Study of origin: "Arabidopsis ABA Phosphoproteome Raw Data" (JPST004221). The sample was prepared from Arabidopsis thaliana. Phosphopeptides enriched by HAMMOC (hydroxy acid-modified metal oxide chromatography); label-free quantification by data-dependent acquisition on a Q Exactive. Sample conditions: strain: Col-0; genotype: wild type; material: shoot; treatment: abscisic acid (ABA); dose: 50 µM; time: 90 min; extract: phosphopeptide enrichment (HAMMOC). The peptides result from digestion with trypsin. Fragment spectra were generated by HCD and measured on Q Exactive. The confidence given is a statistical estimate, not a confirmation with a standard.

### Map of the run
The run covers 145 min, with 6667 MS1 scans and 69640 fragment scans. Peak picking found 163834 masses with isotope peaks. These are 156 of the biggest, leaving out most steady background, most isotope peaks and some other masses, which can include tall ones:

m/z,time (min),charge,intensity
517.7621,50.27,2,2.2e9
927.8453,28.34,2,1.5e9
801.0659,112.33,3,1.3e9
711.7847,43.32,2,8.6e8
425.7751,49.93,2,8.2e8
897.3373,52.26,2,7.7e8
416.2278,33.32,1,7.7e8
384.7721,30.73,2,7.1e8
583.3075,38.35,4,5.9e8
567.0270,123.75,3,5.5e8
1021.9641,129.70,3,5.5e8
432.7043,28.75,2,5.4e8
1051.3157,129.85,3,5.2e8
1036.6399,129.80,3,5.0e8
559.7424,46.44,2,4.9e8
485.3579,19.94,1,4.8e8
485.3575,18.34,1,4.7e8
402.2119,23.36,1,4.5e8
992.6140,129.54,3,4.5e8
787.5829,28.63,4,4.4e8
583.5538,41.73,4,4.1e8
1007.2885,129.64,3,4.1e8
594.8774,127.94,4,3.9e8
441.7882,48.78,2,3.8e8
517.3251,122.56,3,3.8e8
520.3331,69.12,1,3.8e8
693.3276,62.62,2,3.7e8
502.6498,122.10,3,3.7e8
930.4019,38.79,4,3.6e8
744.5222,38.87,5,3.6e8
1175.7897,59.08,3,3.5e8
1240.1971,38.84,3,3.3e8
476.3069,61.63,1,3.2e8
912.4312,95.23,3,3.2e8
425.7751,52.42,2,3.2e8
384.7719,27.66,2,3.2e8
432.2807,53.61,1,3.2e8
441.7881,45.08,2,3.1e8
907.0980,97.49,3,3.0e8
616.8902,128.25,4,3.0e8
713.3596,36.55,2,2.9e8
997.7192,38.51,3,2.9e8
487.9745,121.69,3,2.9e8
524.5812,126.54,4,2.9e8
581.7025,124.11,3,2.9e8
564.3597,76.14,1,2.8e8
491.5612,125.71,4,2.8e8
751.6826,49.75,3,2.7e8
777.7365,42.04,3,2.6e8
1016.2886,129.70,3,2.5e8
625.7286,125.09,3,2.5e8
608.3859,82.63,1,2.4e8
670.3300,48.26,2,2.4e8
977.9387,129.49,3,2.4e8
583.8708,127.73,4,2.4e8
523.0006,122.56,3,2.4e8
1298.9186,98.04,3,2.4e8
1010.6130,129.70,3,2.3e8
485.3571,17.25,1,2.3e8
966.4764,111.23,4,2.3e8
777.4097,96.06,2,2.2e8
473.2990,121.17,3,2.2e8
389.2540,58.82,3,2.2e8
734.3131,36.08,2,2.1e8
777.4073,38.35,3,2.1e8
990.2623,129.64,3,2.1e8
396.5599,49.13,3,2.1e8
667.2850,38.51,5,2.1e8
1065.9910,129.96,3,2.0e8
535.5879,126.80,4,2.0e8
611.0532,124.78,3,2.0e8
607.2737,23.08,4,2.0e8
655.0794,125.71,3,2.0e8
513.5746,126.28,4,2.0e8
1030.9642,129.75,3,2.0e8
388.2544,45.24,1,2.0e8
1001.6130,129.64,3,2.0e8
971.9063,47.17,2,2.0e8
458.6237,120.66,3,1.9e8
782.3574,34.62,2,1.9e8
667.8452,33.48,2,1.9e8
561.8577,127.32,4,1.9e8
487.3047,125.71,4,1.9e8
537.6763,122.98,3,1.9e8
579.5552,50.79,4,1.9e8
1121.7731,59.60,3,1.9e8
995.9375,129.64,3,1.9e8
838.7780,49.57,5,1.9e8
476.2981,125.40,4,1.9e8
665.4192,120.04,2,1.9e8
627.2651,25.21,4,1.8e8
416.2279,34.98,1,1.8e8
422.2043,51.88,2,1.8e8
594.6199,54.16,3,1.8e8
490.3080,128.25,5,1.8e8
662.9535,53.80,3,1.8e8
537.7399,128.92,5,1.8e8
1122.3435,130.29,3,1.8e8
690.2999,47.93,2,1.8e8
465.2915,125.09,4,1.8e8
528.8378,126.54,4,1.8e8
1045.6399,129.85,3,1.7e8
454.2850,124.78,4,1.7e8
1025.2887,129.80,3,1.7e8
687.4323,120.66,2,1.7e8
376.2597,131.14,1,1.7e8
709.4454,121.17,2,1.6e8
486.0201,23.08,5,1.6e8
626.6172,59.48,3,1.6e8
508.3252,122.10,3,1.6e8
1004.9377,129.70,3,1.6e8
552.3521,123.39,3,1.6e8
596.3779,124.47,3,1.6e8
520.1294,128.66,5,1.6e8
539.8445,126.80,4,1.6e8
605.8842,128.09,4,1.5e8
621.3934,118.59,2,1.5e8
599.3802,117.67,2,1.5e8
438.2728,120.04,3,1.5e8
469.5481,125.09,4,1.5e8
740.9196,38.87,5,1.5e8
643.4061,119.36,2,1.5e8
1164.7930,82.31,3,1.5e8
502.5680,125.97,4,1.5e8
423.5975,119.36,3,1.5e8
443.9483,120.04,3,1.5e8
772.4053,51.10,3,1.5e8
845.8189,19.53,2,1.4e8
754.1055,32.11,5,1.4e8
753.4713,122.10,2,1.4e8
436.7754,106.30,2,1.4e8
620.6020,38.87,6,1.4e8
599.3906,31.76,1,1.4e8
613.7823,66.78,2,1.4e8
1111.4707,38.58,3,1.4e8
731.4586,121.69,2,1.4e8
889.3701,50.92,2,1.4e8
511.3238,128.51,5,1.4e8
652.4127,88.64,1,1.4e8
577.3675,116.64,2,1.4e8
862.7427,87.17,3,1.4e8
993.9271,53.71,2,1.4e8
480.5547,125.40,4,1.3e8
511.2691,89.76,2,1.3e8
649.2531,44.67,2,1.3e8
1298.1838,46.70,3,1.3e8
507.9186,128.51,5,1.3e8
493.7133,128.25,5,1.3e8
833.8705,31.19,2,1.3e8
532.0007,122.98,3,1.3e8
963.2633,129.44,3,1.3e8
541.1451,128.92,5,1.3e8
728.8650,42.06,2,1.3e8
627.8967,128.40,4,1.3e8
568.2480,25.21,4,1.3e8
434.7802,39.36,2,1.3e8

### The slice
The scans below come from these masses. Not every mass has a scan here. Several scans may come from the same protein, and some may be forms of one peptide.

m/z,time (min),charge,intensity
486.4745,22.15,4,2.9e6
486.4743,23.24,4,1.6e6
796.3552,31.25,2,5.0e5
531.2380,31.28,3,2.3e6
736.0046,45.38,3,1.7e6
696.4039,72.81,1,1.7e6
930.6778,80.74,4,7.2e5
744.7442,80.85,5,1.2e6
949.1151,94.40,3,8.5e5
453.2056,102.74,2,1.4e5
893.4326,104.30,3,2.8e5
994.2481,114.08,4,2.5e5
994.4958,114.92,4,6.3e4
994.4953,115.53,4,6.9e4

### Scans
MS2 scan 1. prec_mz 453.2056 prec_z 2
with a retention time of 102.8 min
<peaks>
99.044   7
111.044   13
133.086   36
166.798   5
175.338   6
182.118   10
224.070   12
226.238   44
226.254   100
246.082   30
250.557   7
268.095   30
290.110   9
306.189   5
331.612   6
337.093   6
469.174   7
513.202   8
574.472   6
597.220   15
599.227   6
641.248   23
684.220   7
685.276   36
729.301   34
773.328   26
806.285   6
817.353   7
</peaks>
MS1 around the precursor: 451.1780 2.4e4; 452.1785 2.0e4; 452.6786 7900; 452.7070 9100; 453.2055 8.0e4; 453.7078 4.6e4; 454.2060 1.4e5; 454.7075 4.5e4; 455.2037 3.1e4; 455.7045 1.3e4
Assignments: -
Plausible peptides: unknown

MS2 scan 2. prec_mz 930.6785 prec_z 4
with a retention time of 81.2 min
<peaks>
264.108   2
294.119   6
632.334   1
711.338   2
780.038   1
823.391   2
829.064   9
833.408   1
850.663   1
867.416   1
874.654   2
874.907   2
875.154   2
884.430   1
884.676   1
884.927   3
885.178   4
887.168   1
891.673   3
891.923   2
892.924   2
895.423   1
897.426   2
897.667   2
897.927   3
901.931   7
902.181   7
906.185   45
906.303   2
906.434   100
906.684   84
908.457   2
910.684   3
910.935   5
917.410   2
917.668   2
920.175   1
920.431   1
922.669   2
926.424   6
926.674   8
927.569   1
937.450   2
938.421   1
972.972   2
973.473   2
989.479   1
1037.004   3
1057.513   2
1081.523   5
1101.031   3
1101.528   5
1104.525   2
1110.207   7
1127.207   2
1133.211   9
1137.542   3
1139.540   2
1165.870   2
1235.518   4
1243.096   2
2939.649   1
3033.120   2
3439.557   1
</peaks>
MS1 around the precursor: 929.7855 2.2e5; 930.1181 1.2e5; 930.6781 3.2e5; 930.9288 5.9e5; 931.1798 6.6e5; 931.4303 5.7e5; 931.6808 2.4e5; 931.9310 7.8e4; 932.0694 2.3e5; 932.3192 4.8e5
Assignments: b3-98 at 294.119, y5 at 632.334, b13-98^2+ at 711.338, y18^3+ at 780.038, y19^3+ at 829.064, y20^3+ at 867.416, precursor-98^4+ at 906.185, precursor-98^4+ 13C at 906.434, precursor-98^4+ 13C2 at 906.684, precursor-17^4+ at 926.424, precursor-17^4+ 13C at 926.674, y22^3+ at 937.450, b23^3+ at 938.421, y15^2+ at 972.972, y15^2+ 13C at 973.473, y23^3+ at 989.479, y16^2+ at 1037.004, y25^3+ at 1057.513, y17^2+ at 1101.031, y17^2+ 13C at 1101.528, y27^3+ at 1110.207, b11-98 at 1137.542, b11 at 1235.518, y19^2+ at 1243.096
Plausible peptides:
1. S(+79.97)HSSAGFRPLDFHQQQQRPHFEDQFSQLER: 0.65
2. SHS(+79.97)SAGFRPLDFHQQQQRPHFEDQFSQLER: 0.20
3. SHSS(+79.97)AGFRPLDFHQQQQRPHFEDQFSQLER: 0.05
The doubt is over which residue is modified.
Protein: GYF domain-containing protein (At1g27430, F4HSW8)

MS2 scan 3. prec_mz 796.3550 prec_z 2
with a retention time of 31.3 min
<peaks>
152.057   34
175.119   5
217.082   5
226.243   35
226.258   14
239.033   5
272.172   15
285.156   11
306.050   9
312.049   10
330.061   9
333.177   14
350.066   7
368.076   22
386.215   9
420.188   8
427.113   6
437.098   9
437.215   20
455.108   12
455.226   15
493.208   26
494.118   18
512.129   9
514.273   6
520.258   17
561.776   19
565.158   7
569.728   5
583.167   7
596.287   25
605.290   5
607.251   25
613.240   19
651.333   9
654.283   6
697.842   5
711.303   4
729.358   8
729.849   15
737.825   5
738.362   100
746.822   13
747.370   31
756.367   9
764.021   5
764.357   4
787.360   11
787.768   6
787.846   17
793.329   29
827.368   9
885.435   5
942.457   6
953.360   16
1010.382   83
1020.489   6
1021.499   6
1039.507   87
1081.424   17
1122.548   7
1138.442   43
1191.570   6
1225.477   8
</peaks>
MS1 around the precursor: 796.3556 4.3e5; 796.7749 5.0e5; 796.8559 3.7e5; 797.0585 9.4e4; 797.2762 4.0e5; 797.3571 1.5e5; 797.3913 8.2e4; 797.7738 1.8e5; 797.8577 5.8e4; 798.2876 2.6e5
Assignments: y1 at 175.119, y2 at 272.172, b3 at 285.156, y3 at 386.215, b5-98 at 455.226, y4 at 514.273, y9^2+ at 520.258, y10-98^2+ at 561.776, y11-98^2+ at 605.290, y5 at 651.333, y11^2+ at 654.283, y12^2+ at 711.303, y6 at 738.362, precursor-98^2+ at 747.370, b8-98 at 756.367, precursor-17^2+ at 787.846, y7 at 885.435, y8 at 942.457, y9-18 at 1021.499, y9 at 1039.507, y10-98 at 1122.548
Plausible peptides:
1. LGNST(+79.97)PGFSHQNPR: 0.99
Protein: GYF domain-containing protein (At1g27430, F4HSW8)

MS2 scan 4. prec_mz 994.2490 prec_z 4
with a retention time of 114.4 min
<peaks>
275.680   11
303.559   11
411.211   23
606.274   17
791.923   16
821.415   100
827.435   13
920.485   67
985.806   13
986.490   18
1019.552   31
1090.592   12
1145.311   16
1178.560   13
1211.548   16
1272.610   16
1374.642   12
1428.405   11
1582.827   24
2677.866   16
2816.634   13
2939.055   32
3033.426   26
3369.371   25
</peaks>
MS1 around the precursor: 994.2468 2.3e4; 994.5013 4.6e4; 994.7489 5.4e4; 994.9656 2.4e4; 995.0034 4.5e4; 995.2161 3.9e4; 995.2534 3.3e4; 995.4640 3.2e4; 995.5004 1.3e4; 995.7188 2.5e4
Assignments: y7^2+ at 411.211, b15^2+ at 791.923, y7 at 821.415, y8 at 920.485, y9 at 1019.552, y10 at 1090.592, b23-17^2+ at 1178.560, b15 at 1582.827
Plausible peptides:
1. LGSEILNGVLYHSAQPGPSSS(+79.97)PTAVLNNAVVPYVETGR: 0.35
2. LGSEILNGVLYHSAQPGPSS(+79.97)SPTAVLNNAVVPYVETGR: 0.10
3. LGSEILNGVLYHSAQPGPS(+79.97)SSPTAVLNNAVVPYVETGR: 0.10
4. other: 0.45
The doubt is over which residue is modified.
Protein: High mobility group B protein 9 (HMGB9, Q9SGS2), if the peptide is right

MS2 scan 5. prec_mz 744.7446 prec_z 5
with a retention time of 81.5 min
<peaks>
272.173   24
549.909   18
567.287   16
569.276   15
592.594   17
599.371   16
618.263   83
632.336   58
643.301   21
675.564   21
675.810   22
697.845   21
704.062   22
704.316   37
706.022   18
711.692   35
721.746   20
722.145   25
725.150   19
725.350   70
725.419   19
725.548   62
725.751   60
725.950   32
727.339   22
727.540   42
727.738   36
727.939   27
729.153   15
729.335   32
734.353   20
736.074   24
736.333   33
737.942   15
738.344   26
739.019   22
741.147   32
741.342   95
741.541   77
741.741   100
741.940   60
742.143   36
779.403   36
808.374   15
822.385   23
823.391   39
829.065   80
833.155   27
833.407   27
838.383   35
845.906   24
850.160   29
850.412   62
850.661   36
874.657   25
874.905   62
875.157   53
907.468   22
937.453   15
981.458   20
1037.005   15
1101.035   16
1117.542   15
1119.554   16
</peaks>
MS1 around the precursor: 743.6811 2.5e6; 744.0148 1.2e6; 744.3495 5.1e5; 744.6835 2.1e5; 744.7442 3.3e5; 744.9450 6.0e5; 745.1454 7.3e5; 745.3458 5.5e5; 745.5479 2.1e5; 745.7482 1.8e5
Assignments: b14^3+ at 549.909, b11-98^2+ at 569.276, b15^3+ at 592.594, b11^2+ at 618.263, y5 at 632.336, precursor-98^5+ at 725.150, precursor-98^5+ 13C at 725.350, precursor-98^5+ 13C2 at 725.548, precursor-98^5+ 13C3 at 725.751, y17^3+ at 734.353, precursor-18^5+ at 741.147, precursor-17^5+ at 741.342, precursor-17^5+ 13C at 741.541, precursor-17^5+ 13C2 at 741.741, precursor-17^5+ 13C3 at 741.940, y6 at 779.403, y19^3+ at 829.065, y7 at 907.468, y22^3+ at 937.453, y16^2+ at 1037.005, y17^2+ at 1101.035
Plausible peptides:
1. S(+79.97)HSSAGFRPLDFHQQQQRPHFEDQFSQLER: 0.65
2. SHS(+79.97)SAGFRPLDFHQQQQRPHFEDQFSQLER: 0.15
3. SHSS(+79.97)AGFRPLDFHQQQQRPHFEDQFSQLER: 0.10
The doubt is over which residue is modified.
Protein: GYF domain-containing protein (At1g27430, F4HSW8)

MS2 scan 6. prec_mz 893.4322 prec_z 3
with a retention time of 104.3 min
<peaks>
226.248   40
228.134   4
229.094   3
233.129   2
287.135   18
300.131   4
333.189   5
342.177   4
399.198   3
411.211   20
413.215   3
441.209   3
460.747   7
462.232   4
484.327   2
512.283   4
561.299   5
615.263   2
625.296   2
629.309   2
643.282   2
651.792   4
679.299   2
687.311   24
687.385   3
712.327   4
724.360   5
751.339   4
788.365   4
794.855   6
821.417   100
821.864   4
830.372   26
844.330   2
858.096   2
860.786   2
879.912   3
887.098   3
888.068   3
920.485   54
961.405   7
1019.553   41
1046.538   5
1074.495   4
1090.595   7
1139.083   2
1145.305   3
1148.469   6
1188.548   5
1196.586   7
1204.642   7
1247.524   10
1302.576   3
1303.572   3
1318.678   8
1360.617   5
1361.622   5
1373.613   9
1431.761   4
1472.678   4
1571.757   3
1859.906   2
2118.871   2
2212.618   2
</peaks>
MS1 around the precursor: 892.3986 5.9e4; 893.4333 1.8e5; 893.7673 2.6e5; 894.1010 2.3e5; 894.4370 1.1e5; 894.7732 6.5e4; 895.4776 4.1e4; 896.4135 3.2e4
Assignments: int(LN) at 228.134, int(NN) at 229.094, b3 at 287.135, int(NNA) at 300.131, y3 at 333.189, int(LNN) at 342.177, int(NNAV) at 399.198, y7^2+ at 411.211, a5 at 413.215, b5 at 441.209, y8^2+ at 460.747, y4 at 462.232, y5 at 561.299, b7 at 625.296, b8 at 712.327, y6 at 724.360, y7 at 821.417, y8 at 920.485, y9 at 1019.553, y10 at 1090.595, b12 at 1148.469, y23^2+ at 1196.586, y11 at 1204.642, b13 at 1247.524, y12 at 1318.678, b14 at 1360.617, b14 13C at 1361.622, y13 at 1431.761
Plausible peptides:
1. SAQPGPSSS(+79.97)PTAVLNNAVVPYVETGR: 0.90
Protein: High mobility group B protein 9 (HMGB9, Q9SGS2)

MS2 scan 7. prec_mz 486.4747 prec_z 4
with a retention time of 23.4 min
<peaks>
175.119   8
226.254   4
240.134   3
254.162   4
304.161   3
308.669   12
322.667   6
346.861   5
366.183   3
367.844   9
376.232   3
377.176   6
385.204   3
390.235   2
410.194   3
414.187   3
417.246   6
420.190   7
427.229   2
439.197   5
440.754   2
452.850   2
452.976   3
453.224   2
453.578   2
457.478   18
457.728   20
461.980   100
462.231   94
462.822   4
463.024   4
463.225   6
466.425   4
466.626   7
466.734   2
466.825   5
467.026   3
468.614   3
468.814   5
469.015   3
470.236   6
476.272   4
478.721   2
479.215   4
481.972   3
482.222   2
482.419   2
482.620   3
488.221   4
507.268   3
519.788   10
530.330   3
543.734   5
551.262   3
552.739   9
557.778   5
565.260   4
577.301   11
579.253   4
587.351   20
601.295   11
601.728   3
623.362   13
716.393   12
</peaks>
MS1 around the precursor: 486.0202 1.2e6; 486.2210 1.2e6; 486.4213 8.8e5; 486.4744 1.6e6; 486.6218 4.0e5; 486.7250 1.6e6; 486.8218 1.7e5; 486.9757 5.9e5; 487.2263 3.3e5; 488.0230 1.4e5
Assignments: y1 at 175.119, b2 at 254.162, y2 at 304.161, b6-98^2+ at 322.667, b7-98^2+ at 366.183, y3 at 417.246, y7^2+ at 427.229, b12^3+ at 452.850, precursor-98^4+ at 461.980, y8-17^2+ at 462.231, precursor-18^4+ at 481.972, precursor-17^4+ at 482.222, b5-98 at 507.268, y4 at 530.330, y10^2+ at 557.778, b11-98^2+ at 565.260, y5 at 587.351, y11^2+ at 601.295, y6 at 716.393
Plausible peptides:
1. RPPS(+79.97)SHSSSSHEGLLER: 0.50
2. RPPS(+79.97)SHSSSSHEGLIER: 0.25
3. RPPSS(+79.97)HSSSSHEGLIER: 0.25
Protein: GYF domain-containing protein (At1g27430, F4HSW8)

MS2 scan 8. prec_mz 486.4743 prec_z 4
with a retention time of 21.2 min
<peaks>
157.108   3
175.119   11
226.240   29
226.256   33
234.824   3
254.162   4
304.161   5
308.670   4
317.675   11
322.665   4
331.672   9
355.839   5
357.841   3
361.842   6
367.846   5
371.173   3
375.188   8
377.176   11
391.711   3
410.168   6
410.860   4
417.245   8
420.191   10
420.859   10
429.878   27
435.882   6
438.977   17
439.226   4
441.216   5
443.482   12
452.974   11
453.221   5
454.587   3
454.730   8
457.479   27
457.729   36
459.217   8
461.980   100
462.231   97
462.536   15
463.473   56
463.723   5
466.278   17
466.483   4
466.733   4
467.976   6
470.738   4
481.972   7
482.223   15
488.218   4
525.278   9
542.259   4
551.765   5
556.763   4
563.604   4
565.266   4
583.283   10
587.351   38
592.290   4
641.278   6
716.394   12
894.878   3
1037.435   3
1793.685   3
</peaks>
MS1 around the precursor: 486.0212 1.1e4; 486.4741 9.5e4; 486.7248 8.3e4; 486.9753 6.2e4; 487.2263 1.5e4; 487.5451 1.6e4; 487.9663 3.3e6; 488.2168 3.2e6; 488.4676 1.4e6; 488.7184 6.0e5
Assignments: y1-18 at 157.108, y1 at 175.119, b2 at 254.162, y2 at 304.161, b6-18^2+ at 322.665, b6^2+ at 331.672, b7^2+ at 375.188, y3 at 417.245, precursor-98^4+ at 461.980, y8-17^2+ at 462.231, precursor-18^4+ at 481.972, precursor-17^4+ at 482.223, b5 at 525.278, b11-98^2+ at 565.266, y5 at 587.351, y11-98^2+ at 592.290, y11^2+ at 641.278, y6 at 716.394
Plausible peptides:
1. RPPSSHSS(+79.97)SSHEGLLER: 0.40
2. RPPSSHSSS(+79.97)SHEGLIER: 0.25
3. RPPSSHSS(+79.97)SSHEGLIER: 0.20
4. RPPSSHSSSS(+79.97)HEGLIER: 0.05
Protein: GYF domain-containing protein (At1g27430, F4HSW8)

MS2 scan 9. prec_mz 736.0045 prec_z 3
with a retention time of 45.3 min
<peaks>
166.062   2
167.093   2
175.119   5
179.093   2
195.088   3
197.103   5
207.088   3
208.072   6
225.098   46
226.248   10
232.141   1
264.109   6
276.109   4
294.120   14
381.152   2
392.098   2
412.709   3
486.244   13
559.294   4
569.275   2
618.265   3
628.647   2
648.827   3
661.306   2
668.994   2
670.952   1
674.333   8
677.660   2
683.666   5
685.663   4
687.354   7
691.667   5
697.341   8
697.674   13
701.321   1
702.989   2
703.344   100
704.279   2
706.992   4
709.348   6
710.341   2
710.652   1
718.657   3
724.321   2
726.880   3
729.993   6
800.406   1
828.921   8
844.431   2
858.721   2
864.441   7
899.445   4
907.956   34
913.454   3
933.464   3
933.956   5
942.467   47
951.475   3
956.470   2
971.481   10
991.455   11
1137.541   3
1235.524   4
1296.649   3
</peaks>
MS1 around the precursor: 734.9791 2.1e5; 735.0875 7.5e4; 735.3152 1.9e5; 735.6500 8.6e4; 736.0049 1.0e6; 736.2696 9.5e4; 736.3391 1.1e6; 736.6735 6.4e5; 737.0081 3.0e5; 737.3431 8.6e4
Assignments: y1 at 175.119, a2 at 197.103, b2-18 at 207.088, b2 at 225.098, b3-98 at 294.120, b4-98 at 381.152, b3 at 392.098, y6^2+ at 412.709, y7^2+ at 486.244, y4 at 559.294, b11-98^2+ at 569.275, b11^2+ at 618.265, y10^2+ at 648.827, y16^3+ at 661.306, y5 at 687.354, precursor-98^3+ at 703.344, y17^3+ at 706.992, y11^2+ at 726.880, precursor-18^3+ at 729.993, y12^2+ at 800.406, y13^2+ at 828.921, y14^2+ at 864.441, y15-17^2+ at 899.445, y15^2+ at 907.956, y16-98^2+ at 942.467, y7 at 971.481, y16^2+ at 991.455, b11-98 at 1137.541, b11 at 1235.524, y10 at 1296.649
Plausible peptides:
1. SHS(+79.97)SAGFRPLDFHQQQQR: 0.99
Protein: GYF domain-containing protein (At1g27430, F4HSW8)

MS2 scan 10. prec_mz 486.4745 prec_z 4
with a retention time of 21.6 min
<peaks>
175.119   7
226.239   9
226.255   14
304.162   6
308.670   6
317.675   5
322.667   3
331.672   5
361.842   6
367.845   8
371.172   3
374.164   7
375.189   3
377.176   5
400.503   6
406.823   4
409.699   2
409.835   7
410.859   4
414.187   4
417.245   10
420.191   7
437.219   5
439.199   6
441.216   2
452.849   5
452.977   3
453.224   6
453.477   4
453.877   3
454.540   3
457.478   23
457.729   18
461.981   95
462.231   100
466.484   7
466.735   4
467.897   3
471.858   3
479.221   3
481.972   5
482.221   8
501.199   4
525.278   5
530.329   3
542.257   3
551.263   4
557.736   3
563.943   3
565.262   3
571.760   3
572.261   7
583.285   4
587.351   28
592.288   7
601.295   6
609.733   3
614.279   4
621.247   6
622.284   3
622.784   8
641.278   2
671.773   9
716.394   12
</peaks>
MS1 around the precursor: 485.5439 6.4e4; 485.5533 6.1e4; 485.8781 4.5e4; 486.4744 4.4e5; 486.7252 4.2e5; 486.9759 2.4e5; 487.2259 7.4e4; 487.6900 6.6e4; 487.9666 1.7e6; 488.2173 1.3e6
Assignments: y1 at 175.119, y2 at 304.162, b6-18^2+ at 322.667, b6^2+ at 331.672, b7^2+ at 375.189, b8-98^2+ at 409.699, b11^3+ at 409.835, y3 at 417.245, b12^3+ at 452.849, precursor-98^4+ at 461.981, y8-17^2+ at 462.231, b13^3+ at 471.858, precursor-18^4+ at 481.972, precursor-17^4+ at 482.221, b5 at 525.278, y4 at 530.329, b11-98^2+ at 565.262, y5 at 587.351, y11-98^2+ at 592.288, y11^2+ at 641.278, y6 at 716.394
Plausible peptides:
1. RPPSSHSS(+79.97)SSHEGLIER: 0.35
2. RPPSSHS(+79.97)SSSHEGLLER: 0.25
3. RPPSSHSSS(+79.97)SHEGLIER: 0.10
4. RPPSSHS(+79.97)SSSHEGLIER: 0.10
Protein: GYF domain-containing protein (At1g27430, F4HSW8)

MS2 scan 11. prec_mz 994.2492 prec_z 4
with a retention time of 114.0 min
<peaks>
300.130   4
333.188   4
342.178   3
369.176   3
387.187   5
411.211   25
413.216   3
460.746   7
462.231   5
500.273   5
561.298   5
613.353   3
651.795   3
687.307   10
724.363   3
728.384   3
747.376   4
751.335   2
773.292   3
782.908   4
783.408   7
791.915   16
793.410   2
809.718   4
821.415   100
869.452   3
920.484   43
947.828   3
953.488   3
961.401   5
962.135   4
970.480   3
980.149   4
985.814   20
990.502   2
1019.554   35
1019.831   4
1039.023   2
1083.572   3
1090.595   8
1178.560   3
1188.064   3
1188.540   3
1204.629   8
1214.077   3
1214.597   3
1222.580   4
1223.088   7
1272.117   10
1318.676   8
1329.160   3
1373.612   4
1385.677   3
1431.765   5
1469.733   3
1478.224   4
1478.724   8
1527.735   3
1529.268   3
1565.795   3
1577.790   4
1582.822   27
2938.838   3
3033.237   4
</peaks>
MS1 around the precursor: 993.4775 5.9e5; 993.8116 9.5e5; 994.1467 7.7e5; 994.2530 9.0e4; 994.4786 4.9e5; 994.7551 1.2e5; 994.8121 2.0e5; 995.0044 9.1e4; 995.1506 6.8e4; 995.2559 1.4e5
Relative to scan 6, the neutral mass is about 1295.69 Da heavier. The peaks in common include scan 6's y7^2+, y8, y8^2+, y9, y10, y11, y12 and y13. Moved by the same mass: that scan's b3 to 1582.822 (b15 here).
Assignments: int(NNA) at 300.130, y3 at 333.188, int(LNN) at 342.178, b4-18 at 369.176, b4 at 387.187, y7^2+ at 411.211, int(LNNA) at 413.216, y8^2+ at 460.746, y4 at 462.231, b5 at 500.273, y5 at 561.298, b6 at 613.353, y6 at 724.363, b15-18^2+ at 782.908, b15-17^2+ at 783.408, b15^2+ at 791.915, y7 at 821.415, y8 at 920.484, y9 at 1019.554, b21-98^2+ at 1039.023, y10 at 1090.595, y23-17^2+ at 1188.064, y11 at 1204.629, b24^2+ at 1222.580, b24^2+ 13C at 1223.088, b25^2+ at 1272.117, y12 at 1318.676, b27^2+ at 1385.677, y13 at 1431.765, b29^2+ at 1478.224, b29^2+ 13C at 1478.724, b15-17 at 1565.795, b15 at 1582.822
Plausible peptides:
1. LGSEILNGVLYHSAQPGPSSS(+79.97)PTAVLNNAVVPYVETGR: 0.55
2. LGSEILNGVLYHSAQPGPS(+79.97)SSPTAVLNNAVVPYVETGR: 0.15
3. LGSEILNGVLYHSAQPGPSS(+79.97)SPTAVLNNAVVPYVETGR: 0.15
The doubt is over which residue is modified.
Protein: High mobility group B protein 9 (HMGB9, Q9SGS2)

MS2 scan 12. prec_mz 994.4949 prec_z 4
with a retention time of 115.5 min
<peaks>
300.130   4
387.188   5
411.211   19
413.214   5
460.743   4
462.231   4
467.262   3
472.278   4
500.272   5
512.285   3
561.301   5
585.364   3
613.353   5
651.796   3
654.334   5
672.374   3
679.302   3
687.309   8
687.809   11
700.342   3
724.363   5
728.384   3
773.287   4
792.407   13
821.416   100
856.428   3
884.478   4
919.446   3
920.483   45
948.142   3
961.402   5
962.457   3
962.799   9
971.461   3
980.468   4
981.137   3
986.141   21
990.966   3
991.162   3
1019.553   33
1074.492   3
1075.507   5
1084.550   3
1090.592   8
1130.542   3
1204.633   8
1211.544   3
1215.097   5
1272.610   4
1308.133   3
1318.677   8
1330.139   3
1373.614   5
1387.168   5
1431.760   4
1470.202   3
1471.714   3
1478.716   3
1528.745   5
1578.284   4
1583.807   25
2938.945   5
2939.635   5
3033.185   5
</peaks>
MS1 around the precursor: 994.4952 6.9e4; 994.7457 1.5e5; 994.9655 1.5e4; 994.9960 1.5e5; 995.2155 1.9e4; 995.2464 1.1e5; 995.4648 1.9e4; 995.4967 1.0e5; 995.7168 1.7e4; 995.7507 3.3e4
Compared with scan 6, this peptide measures about 1296.68 Da heavier. The peaks in common include that scan's y7^2+, y8, y8^2+, y9, y10, y11, y12 and y13.
Assignments: int(NNA) at 300.130, b4 at 387.188, y7^2+ at 411.211, int(LNNA) at 413.214, y8^2+ at 460.743, y4 at 462.231, a5 at 472.278, b5 at 500.272, y5 at 561.301, a6 at 585.364, b6 at 613.353, y6 at 724.363, b7 at 728.384, y7 at 821.416, b9 at 884.478, y8 at 920.483, y9 at 1019.553, y10 at 1090.592, y11 at 1204.633, b25^2+ at 1272.610, y12 at 1318.677, y13 at 1431.760, b29-17^2+ at 1470.202, b29^2+ at 1478.716
Plausible peptides:
1. LGSEILN(+0.98)GVLY(+79.97)HSAQPGPSSSPTAVLNNAVVPYVETGR: 0.90
Protein: High mobility group B protein 9 (HMGB9, Q9SGS2)

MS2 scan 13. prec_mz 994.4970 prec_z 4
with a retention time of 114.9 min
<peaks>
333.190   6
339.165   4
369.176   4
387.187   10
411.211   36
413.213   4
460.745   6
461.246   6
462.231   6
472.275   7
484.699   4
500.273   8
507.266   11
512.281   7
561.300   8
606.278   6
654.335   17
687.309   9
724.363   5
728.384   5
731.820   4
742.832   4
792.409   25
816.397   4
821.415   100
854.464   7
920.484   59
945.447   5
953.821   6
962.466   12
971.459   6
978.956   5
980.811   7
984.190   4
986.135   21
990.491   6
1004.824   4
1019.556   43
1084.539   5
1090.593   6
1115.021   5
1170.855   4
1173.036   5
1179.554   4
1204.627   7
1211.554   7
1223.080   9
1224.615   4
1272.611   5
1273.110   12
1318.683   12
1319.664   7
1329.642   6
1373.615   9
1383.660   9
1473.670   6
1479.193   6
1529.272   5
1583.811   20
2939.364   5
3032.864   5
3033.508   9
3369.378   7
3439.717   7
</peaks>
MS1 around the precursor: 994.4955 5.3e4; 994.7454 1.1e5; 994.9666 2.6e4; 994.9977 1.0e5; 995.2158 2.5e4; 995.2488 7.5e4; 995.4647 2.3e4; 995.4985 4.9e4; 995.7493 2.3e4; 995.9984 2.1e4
The same precursor as scan 12. Recurring here: scan 12's y7, y7^2+, y8, y8^2+, y9, y10, y11 and y12.
Assignments: y3 at 333.190, int(PGPS) at 339.165, b4-18 at 369.176, b4 at 387.187, y7^2+ at 411.211, int(LNNA) at 413.213, y8^2+ at 460.745, y8^2+ 13C at 461.246, y4 at 462.231, a5 at 472.275, b5 at 500.273, y5 at 561.300, y6 at 724.363, b7 at 728.384, y7 at 821.415, y8 at 920.484, y9 at 1019.556, y10 at 1090.593, y11 at 1204.627, b24^2+ at 1223.080, b25^2+ at 1272.611, b25^2+ 13C at 1273.110, y12 at 1318.683, b29-17 at 2939.364
Plausible peptides:
1. LGSEILN(+0.98)GVLY(+79.97)HSAQPGPSSSPTAVLNNAVVPYVETGR: 0.85
2. other: 0.15
Protein: High mobility group B protein 9 (HMGB9, Q9SGS2)

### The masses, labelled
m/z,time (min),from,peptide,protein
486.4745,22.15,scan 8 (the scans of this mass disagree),RPPSSHSS(+79.97)SSHEGLLER (site uncertain),GYF domain-containing protein (F4HSW8)
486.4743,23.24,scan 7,RPPS(+79.97)SHSSSSHEGLLER (site uncertain),GYF domain-containing protein (F4HSW8)
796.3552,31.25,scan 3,LGNST(+79.97)PGFSHQNPR,GYF domain-containing protein (F4HSW8)
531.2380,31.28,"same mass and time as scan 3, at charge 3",LGNST(+79.97)PGFSHQNPR,GYF domain-containing protein (F4HSW8)
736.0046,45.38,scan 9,SHS(+79.97)SAGFRPLDFHQQQQR,GYF domain-containing protein (F4HSW8)
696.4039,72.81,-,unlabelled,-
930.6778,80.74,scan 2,S(+79.97)HSSAGFRPLDFHQQQQRPHFEDQFSQLER (site uncertain),GYF domain-containing protein (F4HSW8)
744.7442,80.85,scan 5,S(+79.97)HSSAGFRPLDFHQQQQRPHFEDQFSQLER (site uncertain),GYF domain-containing protein (F4HSW8)
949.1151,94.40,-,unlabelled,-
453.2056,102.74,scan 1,unlabelled,-
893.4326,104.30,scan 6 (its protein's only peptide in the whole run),SAQPGPSSS(+79.97)PTAVLNNAVVPYVETGR,HMGB9 (rests on one peptide)
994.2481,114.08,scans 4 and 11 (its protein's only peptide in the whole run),LGSEILNGVLYHSAQPGPSSS(+79.97)PTAVLNNAVVPYVETGR (site uncertain),HMGB9 (rests on one peptide)
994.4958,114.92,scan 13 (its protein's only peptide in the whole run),LGSEILN(+0.98)GVLY(+79.97)HSAQPGPSSSPTAVLNNAVVPYVETGR,HMGB9 (rests on one peptide)
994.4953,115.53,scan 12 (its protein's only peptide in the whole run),LGSEILN(+0.98)GVLY(+79.97)HSAQPGPSSSPTAVLNNAVVPYVETGR,HMGB9 (rests on one peptide)

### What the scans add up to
- Scans 2, 3, 5, 7, 8, 9 and 10: 5 peptides of GYF domain-containing protein (At1g27430, F4HSW8). These scans cover residues 1003-1032, 1087-1100 and 1373-1389 of its 1492 residues.
- Scans 6, 11, 12 and 13: 2 peptides of High mobility group B protein 9 (HMGB9, Q9SGS2). These scans cover residues 198-235 of its 338 residues. Scan 4 may belong here too.